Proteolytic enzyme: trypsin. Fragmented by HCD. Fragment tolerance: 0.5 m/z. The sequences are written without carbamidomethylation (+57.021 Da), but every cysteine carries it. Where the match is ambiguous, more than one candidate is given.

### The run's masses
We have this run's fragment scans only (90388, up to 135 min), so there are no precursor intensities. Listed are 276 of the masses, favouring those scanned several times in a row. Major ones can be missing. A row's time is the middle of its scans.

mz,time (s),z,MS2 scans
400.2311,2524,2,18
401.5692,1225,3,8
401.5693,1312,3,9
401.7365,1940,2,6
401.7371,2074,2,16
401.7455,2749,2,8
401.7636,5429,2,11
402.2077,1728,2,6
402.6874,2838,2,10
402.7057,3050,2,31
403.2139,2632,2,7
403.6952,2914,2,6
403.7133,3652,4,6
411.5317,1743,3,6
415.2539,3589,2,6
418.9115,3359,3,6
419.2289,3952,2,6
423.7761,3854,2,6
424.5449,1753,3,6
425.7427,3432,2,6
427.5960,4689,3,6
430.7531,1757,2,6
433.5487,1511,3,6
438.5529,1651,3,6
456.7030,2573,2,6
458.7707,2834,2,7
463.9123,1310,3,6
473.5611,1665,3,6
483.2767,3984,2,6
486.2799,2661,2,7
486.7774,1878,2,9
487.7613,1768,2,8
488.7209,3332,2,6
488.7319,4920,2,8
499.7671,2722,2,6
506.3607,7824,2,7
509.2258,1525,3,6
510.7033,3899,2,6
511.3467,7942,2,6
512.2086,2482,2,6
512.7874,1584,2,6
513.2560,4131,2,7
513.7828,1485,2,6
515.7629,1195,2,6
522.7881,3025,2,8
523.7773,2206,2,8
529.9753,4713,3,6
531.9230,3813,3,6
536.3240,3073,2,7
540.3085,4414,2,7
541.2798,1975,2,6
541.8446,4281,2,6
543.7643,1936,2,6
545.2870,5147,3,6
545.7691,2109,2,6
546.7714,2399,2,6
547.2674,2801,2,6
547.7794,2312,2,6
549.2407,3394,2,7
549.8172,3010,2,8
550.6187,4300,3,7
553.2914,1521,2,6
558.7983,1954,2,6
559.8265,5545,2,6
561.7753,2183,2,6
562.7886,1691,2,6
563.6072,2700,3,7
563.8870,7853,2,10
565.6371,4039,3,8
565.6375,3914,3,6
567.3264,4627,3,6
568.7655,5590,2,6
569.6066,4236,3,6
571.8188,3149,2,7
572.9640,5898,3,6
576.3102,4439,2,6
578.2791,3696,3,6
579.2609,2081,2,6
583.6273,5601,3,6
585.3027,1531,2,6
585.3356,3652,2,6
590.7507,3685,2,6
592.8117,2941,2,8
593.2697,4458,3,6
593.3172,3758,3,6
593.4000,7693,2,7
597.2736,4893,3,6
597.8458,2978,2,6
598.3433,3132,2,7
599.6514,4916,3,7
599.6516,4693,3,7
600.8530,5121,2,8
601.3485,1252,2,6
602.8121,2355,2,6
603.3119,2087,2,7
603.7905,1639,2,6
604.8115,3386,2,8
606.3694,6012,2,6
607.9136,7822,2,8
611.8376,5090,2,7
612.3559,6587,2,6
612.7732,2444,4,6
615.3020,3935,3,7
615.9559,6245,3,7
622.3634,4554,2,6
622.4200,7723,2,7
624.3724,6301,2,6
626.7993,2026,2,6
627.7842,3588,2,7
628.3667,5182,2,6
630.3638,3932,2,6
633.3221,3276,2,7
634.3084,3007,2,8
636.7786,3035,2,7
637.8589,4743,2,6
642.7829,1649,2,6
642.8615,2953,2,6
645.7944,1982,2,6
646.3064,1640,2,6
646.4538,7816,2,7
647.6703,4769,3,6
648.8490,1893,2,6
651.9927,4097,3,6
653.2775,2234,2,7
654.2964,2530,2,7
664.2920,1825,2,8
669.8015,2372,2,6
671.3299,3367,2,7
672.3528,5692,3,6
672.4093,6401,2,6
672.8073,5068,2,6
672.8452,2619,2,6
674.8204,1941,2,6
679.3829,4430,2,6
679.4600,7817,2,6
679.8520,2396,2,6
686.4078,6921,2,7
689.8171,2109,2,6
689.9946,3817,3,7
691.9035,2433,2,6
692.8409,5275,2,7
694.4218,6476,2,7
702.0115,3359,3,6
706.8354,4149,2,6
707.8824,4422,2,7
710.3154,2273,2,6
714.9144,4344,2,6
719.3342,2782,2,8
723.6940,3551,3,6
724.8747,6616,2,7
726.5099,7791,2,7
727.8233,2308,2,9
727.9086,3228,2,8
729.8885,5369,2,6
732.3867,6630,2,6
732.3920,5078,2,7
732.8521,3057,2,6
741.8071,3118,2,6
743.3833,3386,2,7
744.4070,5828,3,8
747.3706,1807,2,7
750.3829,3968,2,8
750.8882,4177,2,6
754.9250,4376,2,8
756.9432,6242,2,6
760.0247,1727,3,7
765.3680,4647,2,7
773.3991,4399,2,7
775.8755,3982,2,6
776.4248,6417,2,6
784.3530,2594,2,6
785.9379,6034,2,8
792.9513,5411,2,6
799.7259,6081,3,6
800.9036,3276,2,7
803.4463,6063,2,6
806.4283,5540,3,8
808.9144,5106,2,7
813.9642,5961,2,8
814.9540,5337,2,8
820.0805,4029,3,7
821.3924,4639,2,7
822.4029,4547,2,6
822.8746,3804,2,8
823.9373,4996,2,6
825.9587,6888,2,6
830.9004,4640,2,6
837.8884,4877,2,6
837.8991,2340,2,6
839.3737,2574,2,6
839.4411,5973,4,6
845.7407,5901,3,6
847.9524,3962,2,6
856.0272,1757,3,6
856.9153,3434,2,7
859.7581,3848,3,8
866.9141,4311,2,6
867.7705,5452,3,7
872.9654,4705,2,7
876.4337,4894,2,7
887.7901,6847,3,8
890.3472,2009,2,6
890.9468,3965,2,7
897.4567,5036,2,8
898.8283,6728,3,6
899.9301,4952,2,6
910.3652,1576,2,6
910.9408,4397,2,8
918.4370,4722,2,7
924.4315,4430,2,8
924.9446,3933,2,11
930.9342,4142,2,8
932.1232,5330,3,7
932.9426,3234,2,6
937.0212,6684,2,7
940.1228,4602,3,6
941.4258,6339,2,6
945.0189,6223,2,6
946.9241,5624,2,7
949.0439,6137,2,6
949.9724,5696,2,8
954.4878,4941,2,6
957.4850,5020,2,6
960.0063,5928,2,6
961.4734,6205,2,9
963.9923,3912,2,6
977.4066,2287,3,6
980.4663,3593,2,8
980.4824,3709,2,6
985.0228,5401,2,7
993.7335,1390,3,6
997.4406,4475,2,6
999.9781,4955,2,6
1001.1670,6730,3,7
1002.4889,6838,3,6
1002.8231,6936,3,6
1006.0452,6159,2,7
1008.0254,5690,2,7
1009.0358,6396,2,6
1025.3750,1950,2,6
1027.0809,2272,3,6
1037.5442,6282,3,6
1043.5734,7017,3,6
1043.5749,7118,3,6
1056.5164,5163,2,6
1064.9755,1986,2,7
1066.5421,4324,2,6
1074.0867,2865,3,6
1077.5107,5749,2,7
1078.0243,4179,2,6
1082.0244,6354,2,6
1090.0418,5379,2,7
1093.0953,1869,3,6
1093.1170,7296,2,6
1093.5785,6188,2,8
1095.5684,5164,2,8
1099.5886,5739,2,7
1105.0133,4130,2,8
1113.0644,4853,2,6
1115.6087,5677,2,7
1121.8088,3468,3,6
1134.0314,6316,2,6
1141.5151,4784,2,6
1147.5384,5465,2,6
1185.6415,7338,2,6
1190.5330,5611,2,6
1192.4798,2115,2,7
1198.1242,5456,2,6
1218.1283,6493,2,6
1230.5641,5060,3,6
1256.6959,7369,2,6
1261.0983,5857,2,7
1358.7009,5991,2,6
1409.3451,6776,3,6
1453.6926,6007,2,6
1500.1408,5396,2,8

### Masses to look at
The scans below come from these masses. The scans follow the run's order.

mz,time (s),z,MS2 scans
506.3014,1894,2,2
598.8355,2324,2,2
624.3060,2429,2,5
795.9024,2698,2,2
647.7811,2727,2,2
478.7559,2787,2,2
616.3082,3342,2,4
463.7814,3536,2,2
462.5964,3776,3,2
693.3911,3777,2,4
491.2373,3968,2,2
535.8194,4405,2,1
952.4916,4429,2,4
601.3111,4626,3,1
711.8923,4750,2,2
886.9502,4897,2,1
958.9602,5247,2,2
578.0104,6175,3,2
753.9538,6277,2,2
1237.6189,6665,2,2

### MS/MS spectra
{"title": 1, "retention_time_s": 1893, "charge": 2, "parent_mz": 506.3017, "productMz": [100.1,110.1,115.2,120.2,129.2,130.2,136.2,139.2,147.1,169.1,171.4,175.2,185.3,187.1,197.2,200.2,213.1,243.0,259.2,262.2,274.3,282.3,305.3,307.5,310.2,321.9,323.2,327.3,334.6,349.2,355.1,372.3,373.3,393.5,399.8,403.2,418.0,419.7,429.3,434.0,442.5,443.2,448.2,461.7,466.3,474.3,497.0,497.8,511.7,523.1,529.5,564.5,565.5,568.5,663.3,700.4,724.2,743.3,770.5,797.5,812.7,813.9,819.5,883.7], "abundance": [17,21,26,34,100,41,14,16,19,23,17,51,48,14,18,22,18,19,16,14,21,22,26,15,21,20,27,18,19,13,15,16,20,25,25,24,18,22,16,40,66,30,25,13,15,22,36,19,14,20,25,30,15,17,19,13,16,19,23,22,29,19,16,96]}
Peptide: KALGLPAADR
Certainty: 0.85
Peak assignments: y9+ at 883.7 | y9++ at 442.5 | y1+ at 175.2 | precursor-H2O++ at 497.0 | y8+ at 812.7 | y5+ at 529.5 | b2+ at 200.2 | y6++ at 321.9 | y8+ 13C at 813.9 | b9-H2O+ at 819.5

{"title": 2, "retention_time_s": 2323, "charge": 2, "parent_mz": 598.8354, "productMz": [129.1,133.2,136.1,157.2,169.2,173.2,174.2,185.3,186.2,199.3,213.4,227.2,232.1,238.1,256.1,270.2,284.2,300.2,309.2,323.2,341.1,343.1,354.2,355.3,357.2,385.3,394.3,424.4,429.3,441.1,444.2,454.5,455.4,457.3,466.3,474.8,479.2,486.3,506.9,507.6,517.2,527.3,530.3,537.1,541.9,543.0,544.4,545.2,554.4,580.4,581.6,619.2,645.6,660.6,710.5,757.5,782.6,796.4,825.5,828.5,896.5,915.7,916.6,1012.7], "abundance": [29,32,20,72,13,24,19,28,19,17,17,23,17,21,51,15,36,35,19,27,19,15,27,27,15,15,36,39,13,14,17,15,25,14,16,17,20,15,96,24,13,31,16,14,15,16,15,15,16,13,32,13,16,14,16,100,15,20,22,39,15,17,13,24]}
Peptide: ALPSAPVSQAAGK
Certainty: 0.99
Peak assignments: y8+ at 757.5 | y11++ at 506.9 | a2+ at 157.2 | y9+ at 828.5 | y1-H2O+ at 129.1 | b2+ at 185.3 | y11+ at 1012.7 | y10+ at 915.7 | y6-NH3+ at 544.4 | y5-NH3+ at 457.3 | y7+ at 660.6 | y10+ 13C at 916.6

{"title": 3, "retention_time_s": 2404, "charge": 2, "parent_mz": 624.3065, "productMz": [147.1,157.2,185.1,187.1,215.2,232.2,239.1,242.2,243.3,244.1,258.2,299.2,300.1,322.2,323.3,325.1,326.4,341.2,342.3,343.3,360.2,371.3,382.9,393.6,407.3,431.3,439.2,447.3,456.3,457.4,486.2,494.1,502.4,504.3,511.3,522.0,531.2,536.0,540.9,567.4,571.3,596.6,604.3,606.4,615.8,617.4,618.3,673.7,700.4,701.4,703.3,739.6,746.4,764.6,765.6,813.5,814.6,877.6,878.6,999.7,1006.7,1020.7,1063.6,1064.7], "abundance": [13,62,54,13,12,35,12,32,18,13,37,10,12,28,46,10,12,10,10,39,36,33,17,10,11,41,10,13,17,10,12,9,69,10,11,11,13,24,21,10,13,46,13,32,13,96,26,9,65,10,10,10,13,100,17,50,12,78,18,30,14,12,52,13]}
Peptide: LAGEIM[+15.9949]DAAQGR
Certainty: 0.99
Peak assignments: y7+ at 764.6 | y6+ at 617.4 | y8+ at 877.6 | y5+ at 502.4 | a2+ or y1-H2O+ at 157.2 | b2+ at 185.1 | y10+ at 1063.6 | y4+ at 431.3 | a4+ or y3-NH3+ at 343.3 | y3+ at 360.2 | y2+ at 232.2 | b4+ at 371.3 | b3+ at 242.2 | y6+ 13C at 618.3 | y8+ 13C at 878.6 | y7++ at 382.9 | y7+ 13C at 765.6 | a5+ at 456.3 | y9+ at 1006.7 | y10+ 13C at 1064.7 | b7+ at 746.4 | y2-NH3+ at 215.2

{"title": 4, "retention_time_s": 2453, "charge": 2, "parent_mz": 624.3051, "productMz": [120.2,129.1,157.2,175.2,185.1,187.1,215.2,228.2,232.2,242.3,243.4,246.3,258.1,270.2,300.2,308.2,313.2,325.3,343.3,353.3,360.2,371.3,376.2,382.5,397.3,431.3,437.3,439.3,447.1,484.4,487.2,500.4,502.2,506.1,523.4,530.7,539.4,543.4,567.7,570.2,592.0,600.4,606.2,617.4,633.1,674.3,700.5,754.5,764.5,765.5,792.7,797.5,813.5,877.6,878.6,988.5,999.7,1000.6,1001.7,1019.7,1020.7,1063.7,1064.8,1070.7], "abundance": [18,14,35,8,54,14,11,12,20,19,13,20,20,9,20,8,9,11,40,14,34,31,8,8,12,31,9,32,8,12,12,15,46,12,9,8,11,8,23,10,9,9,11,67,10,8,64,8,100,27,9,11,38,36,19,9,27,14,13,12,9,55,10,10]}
The same precursor as scan 3. The peaks in common include scan 3's y3+, y4+, y5+, y6+, y7+, y7++, y8+ and y10+.
Peptide: LAGEIM[+15.9949]DAAQGR
Certainty: 0.99
Peak assignments: y7+ at 764.5 | y6+ at 617.4 | y10+ at 1063.7 | b2+ at 185.1 | y5+ at 502.2 | a4+ or y3-NH3+ at 343.3 | y8+ at 877.6 | a2+ at 157.2 | y3+ at 360.2 | y8++ at 439.3 | y4+ at 431.3 | b4+ at 371.3 | y7+ 13C at 765.5 | y2+ at 232.2 | y8+ 13C at 878.6 | b3+ at 242.3 | b4-H2O+ at 353.3 | b5+ at 484.4 | y2-NH3+ at 215.2 | y10+ 13C at 1064.8 | y9-H2O+ or a10+ at 988.5 | y6-NH3+ at 600.4 | y1+ at 175.2 | y7++ at 382.5

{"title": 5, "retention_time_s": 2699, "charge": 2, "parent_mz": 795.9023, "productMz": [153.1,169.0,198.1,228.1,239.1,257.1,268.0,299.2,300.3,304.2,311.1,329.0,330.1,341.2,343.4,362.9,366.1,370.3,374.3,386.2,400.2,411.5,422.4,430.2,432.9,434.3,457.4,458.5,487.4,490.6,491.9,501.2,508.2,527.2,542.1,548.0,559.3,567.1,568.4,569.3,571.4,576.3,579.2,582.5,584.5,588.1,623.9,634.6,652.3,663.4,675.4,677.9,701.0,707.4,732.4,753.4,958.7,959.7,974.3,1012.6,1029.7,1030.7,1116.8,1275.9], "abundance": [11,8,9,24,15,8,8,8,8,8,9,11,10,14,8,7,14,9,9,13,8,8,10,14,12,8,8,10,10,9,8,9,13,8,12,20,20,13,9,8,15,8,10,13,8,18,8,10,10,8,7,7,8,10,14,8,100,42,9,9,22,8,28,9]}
Peptide: ASGTSASAPADSTLNLK
Certainty: 0.90
Peak assignments: y9+ at 958.7 | y9+ 13C at 959.7 | y11+ at 1116.8 | y10+ at 1029.7 | y5-NH3+ at 571.4 | b5-H2O+ at 386.2 | y4+ at 487.4 | y3+ at 374.3 | b3-H2O+ at 198.1 | y10-NH3+ at 1012.6 | b4-H2O+ at 299.2 | b6-H2O+ at 457.4 | y10+ 13C at 1030.7 | y6+ at 675.4

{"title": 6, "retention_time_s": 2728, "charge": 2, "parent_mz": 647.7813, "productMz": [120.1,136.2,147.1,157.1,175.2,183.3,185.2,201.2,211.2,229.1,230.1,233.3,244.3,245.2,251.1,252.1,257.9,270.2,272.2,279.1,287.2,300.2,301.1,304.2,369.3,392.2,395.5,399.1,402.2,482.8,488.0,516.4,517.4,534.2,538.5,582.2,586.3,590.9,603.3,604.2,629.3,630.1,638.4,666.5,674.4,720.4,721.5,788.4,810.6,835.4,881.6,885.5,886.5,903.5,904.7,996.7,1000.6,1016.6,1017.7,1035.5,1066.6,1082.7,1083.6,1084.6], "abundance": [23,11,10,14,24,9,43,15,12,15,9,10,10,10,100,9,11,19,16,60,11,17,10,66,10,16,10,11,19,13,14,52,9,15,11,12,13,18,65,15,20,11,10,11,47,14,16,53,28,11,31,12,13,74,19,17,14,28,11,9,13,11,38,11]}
Peptide: DYLDNASPDER
Certainty: 0.99
Peak assignments: a2+ at 251.1 | y8+ at 903.5 | y2+ at 304.2 | y5+ at 603.3 | b2+ at 279.1 | y7+ at 788.4 | y4+ at 516.4 | y6+ at 674.4 | y9+ at 1016.6 | y1+ at 175.2 | y8+ 13C at 904.7 | y3-NH3+ at 402.2 | b3+ at 392.2 | y5+ 13C at 604.2 | y1-H2O+ at 157.1 | y5-NH3+ at 586.3 | immonium Y at 136.2 | y9+ 13C at 1017.7 | y2-NH3+ at 287.2 | y4+ 13C at 517.4

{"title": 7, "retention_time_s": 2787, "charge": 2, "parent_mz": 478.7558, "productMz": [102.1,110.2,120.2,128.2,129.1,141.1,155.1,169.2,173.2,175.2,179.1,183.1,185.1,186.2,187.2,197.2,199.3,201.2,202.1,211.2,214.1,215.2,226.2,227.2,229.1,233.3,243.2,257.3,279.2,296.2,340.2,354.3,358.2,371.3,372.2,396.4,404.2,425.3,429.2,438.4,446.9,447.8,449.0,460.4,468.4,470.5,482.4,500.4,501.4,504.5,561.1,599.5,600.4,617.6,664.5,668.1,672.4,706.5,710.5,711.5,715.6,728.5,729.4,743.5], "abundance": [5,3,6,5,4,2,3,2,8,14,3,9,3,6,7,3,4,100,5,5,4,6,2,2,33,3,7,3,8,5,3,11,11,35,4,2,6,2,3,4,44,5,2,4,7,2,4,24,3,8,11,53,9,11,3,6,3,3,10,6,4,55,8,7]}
Peptide: DLEVEPVR
Certainty: 0.99
Peak assignments: a2+ at 201.2 | y6+ at 728.5 | y5+ at 599.5 | y3+ at 371.3 | b2+ at 229.1 | y4+ at 500.4 | y1+ at 175.2 | b3+ at 358.2 | y3-NH3+ at 354.3 | y6-H2O+ at 710.5 | y5+ 13C at 600.4 | y6+ 13C at 729.4 | b2-H2O+ at 211.2 | y4-H2O+ at 482.4 | y3+ 13C at 372.2 | y4+ 13C at 501.4 | b3-H2O+ at 340.2

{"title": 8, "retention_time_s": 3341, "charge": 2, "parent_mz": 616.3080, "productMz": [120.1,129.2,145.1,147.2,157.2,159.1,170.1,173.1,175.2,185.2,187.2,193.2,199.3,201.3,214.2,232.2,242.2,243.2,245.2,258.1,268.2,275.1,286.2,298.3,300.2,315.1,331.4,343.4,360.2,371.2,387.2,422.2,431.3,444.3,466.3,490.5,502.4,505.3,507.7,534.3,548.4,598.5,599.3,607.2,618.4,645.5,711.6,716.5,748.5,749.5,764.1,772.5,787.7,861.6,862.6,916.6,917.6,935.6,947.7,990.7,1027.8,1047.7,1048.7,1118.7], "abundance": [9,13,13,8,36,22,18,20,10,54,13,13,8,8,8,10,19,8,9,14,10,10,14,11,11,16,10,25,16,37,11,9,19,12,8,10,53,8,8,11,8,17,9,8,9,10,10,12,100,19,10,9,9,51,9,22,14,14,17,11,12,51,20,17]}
Against scan 4, this peptide measures about 15.99 Da lighter. Recurring here: that scan's b2+, b3+, b4+, y1+, y2+, y3+, y4+ and y5+. Shifted by that mass: scan 4's y7+ to 748.5, y8+ to 861.6, y10+ to 1047.7.
Peptide: LAGEIMDAAQGR
Certainty: 0.99
Peak assignments: y7+ at 748.5 | b2+ at 185.2 | y5+ at 502.4 | y10+ at 1047.7 | y8+ at 861.6 | b4+ at 371.2 | a2+ at 157.2 | a4+ or y3-NH3+ at 343.4 | y10+ 13C at 1048.7 | y7+ 13C at 749.5 | b3+ at 242.2 | y4+ at 431.3 | y11+ at 1118.7 | y3+ at 360.2 | y9+ at 990.7 | y2+ at 232.2 | y1+ at 175.2 | y8+ 13C at 862.6 | b5-H2O+ at 466.3 | a3+ or y2-H2O+ at 214.2

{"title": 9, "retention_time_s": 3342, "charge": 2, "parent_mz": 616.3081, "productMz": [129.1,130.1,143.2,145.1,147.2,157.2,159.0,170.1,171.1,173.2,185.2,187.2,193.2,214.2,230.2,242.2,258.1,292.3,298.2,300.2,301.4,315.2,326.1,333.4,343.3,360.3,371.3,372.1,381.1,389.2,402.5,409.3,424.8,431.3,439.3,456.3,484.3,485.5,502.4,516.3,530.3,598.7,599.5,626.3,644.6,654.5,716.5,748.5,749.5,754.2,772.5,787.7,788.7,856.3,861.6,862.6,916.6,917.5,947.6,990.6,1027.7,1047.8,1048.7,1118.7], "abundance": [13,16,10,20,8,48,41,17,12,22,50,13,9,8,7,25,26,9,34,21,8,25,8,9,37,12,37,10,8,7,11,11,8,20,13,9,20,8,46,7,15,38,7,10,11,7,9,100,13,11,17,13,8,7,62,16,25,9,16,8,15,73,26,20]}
Same precursor as scan 8 and at about the same time. The peaks in common include that scan's y3+, y4+, y5+, y7+, y8+, y9+, y10+ and y11+.
Peptide: LAGEIMDAAQGR
Certainty: 0.99
Peak assignments: y7+ at 748.5 | y10+ at 1047.8 | y8+ at 861.6 | b2+ at 185.2 | a2+ or y1-H2O+ at 157.2 | y5+ at 502.4 | b4+ at 371.3 | a4+ or y3-NH3+ at 343.3 | y10+ 13C at 1048.7 | b3+ at 242.2 | y11+ at 1118.7 | y4+ at 431.3 | y8+ 13C at 862.6 | y7+ 13C at 749.5 | y3+ at 360.3 | b4+ 13C at 372.1 | y9+ at 990.6

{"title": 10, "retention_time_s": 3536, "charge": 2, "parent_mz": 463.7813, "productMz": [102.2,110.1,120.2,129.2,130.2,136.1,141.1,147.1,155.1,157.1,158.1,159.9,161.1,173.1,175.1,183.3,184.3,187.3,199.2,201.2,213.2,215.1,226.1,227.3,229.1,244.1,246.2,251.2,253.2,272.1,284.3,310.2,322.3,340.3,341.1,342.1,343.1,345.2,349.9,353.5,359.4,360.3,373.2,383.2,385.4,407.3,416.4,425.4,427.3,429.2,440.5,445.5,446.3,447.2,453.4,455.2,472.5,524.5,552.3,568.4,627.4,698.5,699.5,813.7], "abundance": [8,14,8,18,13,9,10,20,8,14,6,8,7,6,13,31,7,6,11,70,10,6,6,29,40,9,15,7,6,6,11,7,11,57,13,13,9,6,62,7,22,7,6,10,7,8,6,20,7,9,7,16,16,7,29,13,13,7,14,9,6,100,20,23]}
Peptide: IDPELIVK
Certainty: 0.99
Peak assignments: y6+ at 698.5 | a2+ at 201.2 | y6++ at 349.9 | b2+ at 229.1 | y7+ at 813.7 | y3+ at 359.4 | y1+ at 147.1 | y6+ 13C at 699.5 | y1-H2O+ at 129.2 | y2+ at 246.2 | y4+ at 472.5 | b5+ at 568.4 | y7++ at 407.3 | a4+ at 427.3 | y3+ 13C at 360.3

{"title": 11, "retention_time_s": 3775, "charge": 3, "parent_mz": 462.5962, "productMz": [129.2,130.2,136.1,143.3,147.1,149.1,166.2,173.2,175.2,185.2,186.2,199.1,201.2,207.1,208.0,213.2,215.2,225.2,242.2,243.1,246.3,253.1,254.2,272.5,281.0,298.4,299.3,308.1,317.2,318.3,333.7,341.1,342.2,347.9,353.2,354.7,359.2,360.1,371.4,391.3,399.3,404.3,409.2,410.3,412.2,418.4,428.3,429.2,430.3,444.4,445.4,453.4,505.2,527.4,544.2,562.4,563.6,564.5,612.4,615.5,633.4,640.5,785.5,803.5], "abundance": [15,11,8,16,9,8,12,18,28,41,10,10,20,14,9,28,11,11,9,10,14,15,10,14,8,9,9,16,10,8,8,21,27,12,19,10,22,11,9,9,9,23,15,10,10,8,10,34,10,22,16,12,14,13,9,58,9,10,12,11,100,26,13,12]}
Peptide: VIELQGIAGTSAAR
Certainty: 0.99
Peak assignments: y7+ at 633.4 | y6+ at 562.4 | a2+ at 185.2 | y1+ at 175.2 | b2+ at 213.2 | b3+ at 342.2 | b6+ at 640.5 | y4+ at 404.3 | y2+ at 246.3 | y5+ at 505.2 | y9+ at 803.5 | y3+ or y7++ at 317.2

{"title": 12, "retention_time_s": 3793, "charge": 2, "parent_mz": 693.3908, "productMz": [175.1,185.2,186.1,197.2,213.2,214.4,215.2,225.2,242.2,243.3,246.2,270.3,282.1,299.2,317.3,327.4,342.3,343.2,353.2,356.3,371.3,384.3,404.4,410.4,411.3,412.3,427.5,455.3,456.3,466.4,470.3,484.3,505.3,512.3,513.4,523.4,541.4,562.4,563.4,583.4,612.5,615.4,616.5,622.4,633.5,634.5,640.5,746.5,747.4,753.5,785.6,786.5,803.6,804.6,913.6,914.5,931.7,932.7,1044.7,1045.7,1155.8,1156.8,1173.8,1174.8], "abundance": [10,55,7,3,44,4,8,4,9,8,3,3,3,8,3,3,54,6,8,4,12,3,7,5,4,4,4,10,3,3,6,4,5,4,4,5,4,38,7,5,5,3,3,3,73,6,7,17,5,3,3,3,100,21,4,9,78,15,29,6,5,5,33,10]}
Same neutral mass as scan 11, at another charge and at about the same time. Shared peaks include scan 11's b6+, y1+, y2+, y4+, y5+, y6+, y7+ and y9+.
Peptide: VIELQGIAGTSAAR
Certainty: 0.99
Peak assignments: y9+ at 803.6 | y10+ at 931.7 | y7+ at 633.5 | a2+ at 185.2 | b3+ at 342.3 | b2+ at 213.2 | y6+ at 562.4 | y12+ at 1173.8 | y11+ at 1044.7 | y9+ 13C at 804.6 | y8+ at 746.5 | y10+ 13C at 932.7 | y1+ at 175.1 | b4+ at 455.3 | y12+ 13C at 1174.8 | y10-NH3+ at 914.5 | y3-H2O+ at 299.2 | y4+ at 404.4 | y6+ 13C at 563.4 | b6+ at 640.5 | y7+ 13C at 634.5 | y11+ 13C at 1045.7 | b5+ at 583.4 | y12-NH3+ at 1156.8 | a6+ at 612.5 | y5+ at 505.3 | y12-H2O+ at 1155.8 | y8+ 13C at 747.4 | a4+ at 427.5 | y10-H2O+ at 913.6 | y10++ at 466.4 | y9-H2O+ at 785.6 | y7-NH3+ at 616.5 | b4+ 13C at 456.3 | b7+ at 753.5 | y7-H2O+ at 615.4 | y2+ at 246.2 | b6-H2O+ at 622.4 | y3+ at 317.3

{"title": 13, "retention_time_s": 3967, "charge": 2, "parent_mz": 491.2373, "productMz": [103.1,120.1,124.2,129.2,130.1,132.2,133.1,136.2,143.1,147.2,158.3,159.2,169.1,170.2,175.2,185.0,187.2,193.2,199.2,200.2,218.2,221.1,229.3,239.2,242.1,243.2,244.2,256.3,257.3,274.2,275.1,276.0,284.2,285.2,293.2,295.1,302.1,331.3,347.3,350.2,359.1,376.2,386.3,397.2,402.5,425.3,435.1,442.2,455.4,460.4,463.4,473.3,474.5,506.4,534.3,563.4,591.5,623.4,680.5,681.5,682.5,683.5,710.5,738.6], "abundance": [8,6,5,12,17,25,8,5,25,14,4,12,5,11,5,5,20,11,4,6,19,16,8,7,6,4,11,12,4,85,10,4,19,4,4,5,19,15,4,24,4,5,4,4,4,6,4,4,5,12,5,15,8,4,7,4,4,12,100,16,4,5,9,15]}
Peptide: DWGYELAK
Certainty: 0.99
Peak assignments: y6+ at 680.5 | a2+ at 274.2 | y2+ at 218.2 | b2+ at 302.1 | b2-H2O+ at 284.2 | y1-NH3+ at 130.1 | y6+ 13C at 681.5 | y3+ at 331.3 | y1+ at 147.2 | y5+ at 623.4 | immonium W at 159.2 | y1-H2O+ at 129.2 | y4+ at 460.4 | y2-H2O+ at 200.2 | immonium Y at 136.2 | y4-H2O+ at 442.2

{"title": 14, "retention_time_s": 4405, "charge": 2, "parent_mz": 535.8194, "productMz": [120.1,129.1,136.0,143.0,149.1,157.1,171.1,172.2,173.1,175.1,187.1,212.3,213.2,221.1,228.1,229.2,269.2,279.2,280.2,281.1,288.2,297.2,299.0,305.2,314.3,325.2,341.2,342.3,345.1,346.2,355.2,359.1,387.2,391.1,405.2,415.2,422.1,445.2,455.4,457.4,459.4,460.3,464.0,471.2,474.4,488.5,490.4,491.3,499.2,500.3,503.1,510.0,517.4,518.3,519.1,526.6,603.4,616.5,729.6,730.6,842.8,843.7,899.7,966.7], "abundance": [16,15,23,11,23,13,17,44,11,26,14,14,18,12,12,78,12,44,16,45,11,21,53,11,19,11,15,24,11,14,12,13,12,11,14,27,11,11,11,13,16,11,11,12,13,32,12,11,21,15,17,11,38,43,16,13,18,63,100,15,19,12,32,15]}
Peptide: NGGILQTVLR
Certainty: 0.99
Peak assignments: y6+ at 729.6 | b3+ at 229.2 | y5+ at 616.5 | b2+ at 172.2 | y4+ at 488.5 | y8+ at 899.7 | y1+ at 175.1 | b4+ at 342.3 | a4+ at 314.3 | y7+ at 842.8 | y6+ 13C at 730.6 | y3+ at 387.2 | y7+ 13C at 843.7 | b5+ at 455.4 | b4-NH3+ at 325.2 | y7++ at 422.1

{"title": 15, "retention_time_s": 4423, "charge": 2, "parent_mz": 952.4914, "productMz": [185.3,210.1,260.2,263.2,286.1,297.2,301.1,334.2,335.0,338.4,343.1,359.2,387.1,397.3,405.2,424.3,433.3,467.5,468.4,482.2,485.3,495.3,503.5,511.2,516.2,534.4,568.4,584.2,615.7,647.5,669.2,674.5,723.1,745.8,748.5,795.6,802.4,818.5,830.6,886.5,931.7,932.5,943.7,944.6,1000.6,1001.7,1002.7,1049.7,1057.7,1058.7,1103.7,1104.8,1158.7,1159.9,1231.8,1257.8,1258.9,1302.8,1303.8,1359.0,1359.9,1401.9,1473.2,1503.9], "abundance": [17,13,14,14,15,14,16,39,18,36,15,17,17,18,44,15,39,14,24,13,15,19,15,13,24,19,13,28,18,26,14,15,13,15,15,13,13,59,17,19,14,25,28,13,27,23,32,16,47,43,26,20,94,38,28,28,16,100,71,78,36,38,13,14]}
Peptide: FDAVITVTGGGPSGQADAIK
Certainty: 0.99
Peak assignments: y13+ at 1158.7 | y15+ at 1359.0 | y12+ at 1057.7 | b4+ at 433.3 | b3+ at 334.2 | y13+ 13C at 1159.9 | y15+ 13C at 1359.9 | y14+ at 1257.8 | a14+ at 1231.8 | y11+ at 1000.6 | b6+ at 647.5 | y9+ or b9-H2O+ at 886.5 | y14+ 13C at 1258.9 | b2+ at 263.2

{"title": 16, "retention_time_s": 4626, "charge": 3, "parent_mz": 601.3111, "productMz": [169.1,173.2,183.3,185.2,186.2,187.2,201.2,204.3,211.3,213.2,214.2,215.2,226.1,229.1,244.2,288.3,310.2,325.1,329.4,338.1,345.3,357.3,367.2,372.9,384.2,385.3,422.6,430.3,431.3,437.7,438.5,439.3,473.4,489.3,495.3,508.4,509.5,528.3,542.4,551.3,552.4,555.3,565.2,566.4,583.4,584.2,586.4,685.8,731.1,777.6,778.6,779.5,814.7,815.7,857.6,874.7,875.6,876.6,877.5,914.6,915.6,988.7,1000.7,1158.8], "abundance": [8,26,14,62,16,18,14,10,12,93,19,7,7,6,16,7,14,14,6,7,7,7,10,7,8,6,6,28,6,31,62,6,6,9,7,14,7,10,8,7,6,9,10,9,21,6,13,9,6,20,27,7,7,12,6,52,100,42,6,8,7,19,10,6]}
Peptide: GGDTVTLNETDLTQIPK
Certainty: 0.30
Could also be: NMVAGGILGDKSGSGFYK isolated at M+1 [0.15]
Peak assignments for the leading candidate: b5+ at 430.3 | b10+ at 988.7 | y2+ at 244.2 | y5+ at 586.4 | y7+ at 814.7 | y3+ at 357.3 | y10+ at 1158.8 | b5+ 13C at 431.3

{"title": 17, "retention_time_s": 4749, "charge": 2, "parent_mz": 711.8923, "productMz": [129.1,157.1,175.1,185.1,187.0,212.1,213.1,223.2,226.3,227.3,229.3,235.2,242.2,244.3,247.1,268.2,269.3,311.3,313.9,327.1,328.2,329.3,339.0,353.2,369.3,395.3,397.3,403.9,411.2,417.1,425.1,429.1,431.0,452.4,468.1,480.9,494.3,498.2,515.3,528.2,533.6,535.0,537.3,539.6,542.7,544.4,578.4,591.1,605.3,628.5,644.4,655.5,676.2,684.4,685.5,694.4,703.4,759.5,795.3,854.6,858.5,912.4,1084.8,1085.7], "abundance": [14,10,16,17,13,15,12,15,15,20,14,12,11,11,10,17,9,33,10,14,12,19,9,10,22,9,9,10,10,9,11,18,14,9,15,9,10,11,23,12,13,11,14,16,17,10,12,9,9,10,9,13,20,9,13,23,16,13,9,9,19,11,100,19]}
Peptide: LGPAPEVMLSGVPR
Certainty: 0.99
Peak assignments: y10+ at 1084.8 | a4+ at 311.3 | y5+ at 515.3 | y8+ at 858.5 | y10+ 13C at 1085.7 | b3+ at 268.2 | y1+ at 175.1 | a6+ at 537.3 | y13++ at 655.5 | y7+ at 759.5 | y11++ at 578.4 | y4-NH3+ at 411.2 | y6+ at 628.5 | y1-H2O+ at 157.1 | y9++ at 494.3 | y3-H2O+ at 353.2 | b8+ at 795.3

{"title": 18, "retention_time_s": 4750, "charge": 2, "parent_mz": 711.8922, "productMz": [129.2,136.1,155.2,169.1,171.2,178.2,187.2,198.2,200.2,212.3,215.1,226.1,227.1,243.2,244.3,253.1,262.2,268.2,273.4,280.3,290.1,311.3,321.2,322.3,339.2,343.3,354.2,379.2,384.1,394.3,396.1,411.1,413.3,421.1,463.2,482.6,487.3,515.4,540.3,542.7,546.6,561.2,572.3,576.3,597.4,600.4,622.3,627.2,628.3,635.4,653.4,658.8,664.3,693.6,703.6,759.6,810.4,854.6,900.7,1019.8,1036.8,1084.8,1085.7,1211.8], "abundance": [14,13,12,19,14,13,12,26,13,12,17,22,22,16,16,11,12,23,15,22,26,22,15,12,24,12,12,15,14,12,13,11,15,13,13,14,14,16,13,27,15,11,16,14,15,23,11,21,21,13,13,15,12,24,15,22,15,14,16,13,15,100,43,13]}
The same precursor as scan 17 and at about the same time. Shared peaks include that scan's b3+, y5+, y6+, y7+ and y10+.
Peptide: LGPAPEVMLSGVPR
Certainty: 0.90
Peak assignments: y10+ at 1084.8 | y10+ 13C at 1085.7 | b4+ at 339.2 | b3+ at 268.2 | y7+ at 759.6 | a4+ at 311.3 | y6+ at 628.3 | y5+ at 515.4 | b4-H2O+ at 321.2 | b2+ at 171.2 | y3-NH3+ at 354.2 | b7+ at 664.3

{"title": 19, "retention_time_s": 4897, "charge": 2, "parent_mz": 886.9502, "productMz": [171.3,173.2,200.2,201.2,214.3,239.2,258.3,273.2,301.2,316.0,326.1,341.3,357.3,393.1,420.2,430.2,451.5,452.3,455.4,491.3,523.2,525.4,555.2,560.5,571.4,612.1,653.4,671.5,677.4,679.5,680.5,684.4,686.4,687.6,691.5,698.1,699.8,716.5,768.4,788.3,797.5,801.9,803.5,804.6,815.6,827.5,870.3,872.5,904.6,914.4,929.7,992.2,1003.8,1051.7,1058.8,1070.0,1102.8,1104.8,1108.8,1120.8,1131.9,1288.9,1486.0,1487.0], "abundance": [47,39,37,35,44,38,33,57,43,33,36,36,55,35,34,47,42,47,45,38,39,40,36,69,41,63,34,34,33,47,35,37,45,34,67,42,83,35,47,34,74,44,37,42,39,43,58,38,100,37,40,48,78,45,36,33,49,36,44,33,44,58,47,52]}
Peptide: AIGDQWVVTSGLQAGDR
Certainty: 0.90
Peak assignments: y9+ at 904.6 | y10+ at 1003.8 | y12+ at 1288.9 | b4+ at 357.3 | y11+ at 1102.8 | a3+ at 214.3 | y8+ at 803.5 | y7+ at 716.5 | b6+ at 671.5

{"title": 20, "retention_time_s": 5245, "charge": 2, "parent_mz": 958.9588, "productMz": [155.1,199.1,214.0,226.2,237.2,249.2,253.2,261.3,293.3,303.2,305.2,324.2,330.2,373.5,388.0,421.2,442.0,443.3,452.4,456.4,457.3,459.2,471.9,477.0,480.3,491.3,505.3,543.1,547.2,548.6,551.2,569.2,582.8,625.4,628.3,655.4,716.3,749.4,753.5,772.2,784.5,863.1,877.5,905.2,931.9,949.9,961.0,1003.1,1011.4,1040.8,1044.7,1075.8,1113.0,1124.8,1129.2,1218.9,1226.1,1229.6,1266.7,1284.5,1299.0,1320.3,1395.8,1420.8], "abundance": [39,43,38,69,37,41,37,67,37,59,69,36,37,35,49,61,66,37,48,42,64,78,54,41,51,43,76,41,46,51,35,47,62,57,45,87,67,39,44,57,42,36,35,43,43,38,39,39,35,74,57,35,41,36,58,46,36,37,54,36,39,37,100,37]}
Peptide: AGETYELLEDGTSVGTFK
Certainty: 0.90
Peak assignments: y13+ at 1395.8 | y10+ at 1040.8 | y12+ at 1266.7 | y4+ at 452.4 | y9++ at 456.4 | precursor-H2O++ at 949.9 | b8+ at 877.5

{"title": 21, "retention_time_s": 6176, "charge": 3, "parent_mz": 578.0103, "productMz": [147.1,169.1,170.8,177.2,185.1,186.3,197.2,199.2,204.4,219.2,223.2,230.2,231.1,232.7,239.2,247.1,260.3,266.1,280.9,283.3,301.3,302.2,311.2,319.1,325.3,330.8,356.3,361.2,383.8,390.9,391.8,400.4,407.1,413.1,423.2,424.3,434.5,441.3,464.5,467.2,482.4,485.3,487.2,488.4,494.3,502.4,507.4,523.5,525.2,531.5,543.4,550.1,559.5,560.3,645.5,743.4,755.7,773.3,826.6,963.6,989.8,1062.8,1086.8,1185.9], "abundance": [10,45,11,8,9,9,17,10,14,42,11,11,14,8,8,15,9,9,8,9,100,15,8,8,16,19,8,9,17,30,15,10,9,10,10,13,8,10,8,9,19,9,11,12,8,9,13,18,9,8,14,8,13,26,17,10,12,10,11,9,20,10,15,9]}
Peptide: FVPVGAVVHALELVPGK
Certainty: 0.99
Peak assignments: y3+ at 301.3 | a2+ at 219.2 | y9++ or b5-H2O+ at 482.4 | y13++ at 645.5 | y2+ at 204.4 | y7+ at 755.7 | y8+ at 826.6 | y4+ at 400.4 | y10+ at 1062.8 | y1+ at 147.1 | y2-H2O+ at 186.3 | y9+ at 963.6 | y3-H2O+ at 283.3

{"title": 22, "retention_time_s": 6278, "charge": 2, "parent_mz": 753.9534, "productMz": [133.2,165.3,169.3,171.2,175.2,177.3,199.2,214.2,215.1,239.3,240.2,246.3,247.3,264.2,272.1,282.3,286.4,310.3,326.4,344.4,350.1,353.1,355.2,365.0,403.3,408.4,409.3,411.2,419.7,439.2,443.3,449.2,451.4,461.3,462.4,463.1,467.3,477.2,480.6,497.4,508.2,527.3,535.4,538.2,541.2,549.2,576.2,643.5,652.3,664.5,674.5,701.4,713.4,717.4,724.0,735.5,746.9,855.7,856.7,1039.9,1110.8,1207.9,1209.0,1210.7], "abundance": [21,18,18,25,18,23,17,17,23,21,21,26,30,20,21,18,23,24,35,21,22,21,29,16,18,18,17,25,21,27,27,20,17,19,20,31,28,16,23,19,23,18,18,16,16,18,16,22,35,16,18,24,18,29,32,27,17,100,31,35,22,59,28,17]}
Peptide: VSLPAALPNVLSGLR
Certainty: 0.90
Peak assignments: y8+ at 855.7 | y12+ at 1207.9 | y13-H2O++ or b7+ at 652.3 | y10+ at 1039.9 | y8+ 13C at 856.7 | y12+ 13C at 1209.0 | y11+ at 1110.8 | y1+ at 175.2 | b3-H2O+ at 282.3 | b2-H2O+ at 169.3

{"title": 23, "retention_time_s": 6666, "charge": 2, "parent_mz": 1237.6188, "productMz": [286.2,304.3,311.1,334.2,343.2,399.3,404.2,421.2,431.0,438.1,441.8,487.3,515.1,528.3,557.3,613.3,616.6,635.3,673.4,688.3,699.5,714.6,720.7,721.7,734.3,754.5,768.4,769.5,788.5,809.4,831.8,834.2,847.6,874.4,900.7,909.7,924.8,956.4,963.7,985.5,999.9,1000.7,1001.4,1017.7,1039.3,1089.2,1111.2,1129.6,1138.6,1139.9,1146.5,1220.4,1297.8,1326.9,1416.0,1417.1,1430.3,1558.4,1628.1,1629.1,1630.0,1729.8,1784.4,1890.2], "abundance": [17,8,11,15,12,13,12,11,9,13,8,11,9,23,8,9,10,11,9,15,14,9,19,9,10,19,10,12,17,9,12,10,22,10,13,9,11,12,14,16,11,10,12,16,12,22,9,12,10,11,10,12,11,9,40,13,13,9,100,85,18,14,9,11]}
Peptide: N[+0.9840]GLIEGYVPDPTAEGSAELTQALK
Certainty: 0.85
Peak assignments: y16+ at 1628.1 | y16+ 13C at 1629.1 | y14+ at 1416.0 | b5+ at 528.3 | b8+ at 847.6 | b3+ at 286.2 | y10+ at 1017.7 | b4+ at 399.3 | y14+ 13C at 1417.1 | y11-NH3+ at 1129.6 | y18+ at 1890.2 | y11+ at 1146.5 | b11-H2O+ at 1138.6 | y6+ at 673.4 | a6+ at 557.3

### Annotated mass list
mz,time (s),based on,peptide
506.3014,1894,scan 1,KALGLPAADR
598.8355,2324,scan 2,ALPSAPVSQAAGK
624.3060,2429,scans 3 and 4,LAGEIM[+15.9949]DAAQGR
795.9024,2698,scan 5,ASGTSASAPADSTLNLK
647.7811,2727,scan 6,DYLDNASPDER
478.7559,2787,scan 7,DLEVEPVR
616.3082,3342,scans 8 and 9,LAGEIMDAAQGR
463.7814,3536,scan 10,IDPELIVK
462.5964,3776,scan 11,VIELQGIAGTSAAR
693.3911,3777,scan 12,VIELQGIAGTSAAR
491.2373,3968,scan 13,DWGYELAK
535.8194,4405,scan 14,NGGILQTVLR
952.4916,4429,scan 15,FDAVITVTGGGPSGQADAIK
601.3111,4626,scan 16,GGDTVTLNETDLTQIPK (only a guess)
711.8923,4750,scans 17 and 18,LGPAPEVMLSGVPR
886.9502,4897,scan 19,AIGDQWVVTSGLQAGDR
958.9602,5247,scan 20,AGETYELLEDGTSVGTFK
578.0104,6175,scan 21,FVPVGAVVHALELVPGK
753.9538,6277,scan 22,VSLPAALPNVLSGLR
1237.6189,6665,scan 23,N[+0.9840]GLIEGYVPDPTAEGSAELTQALK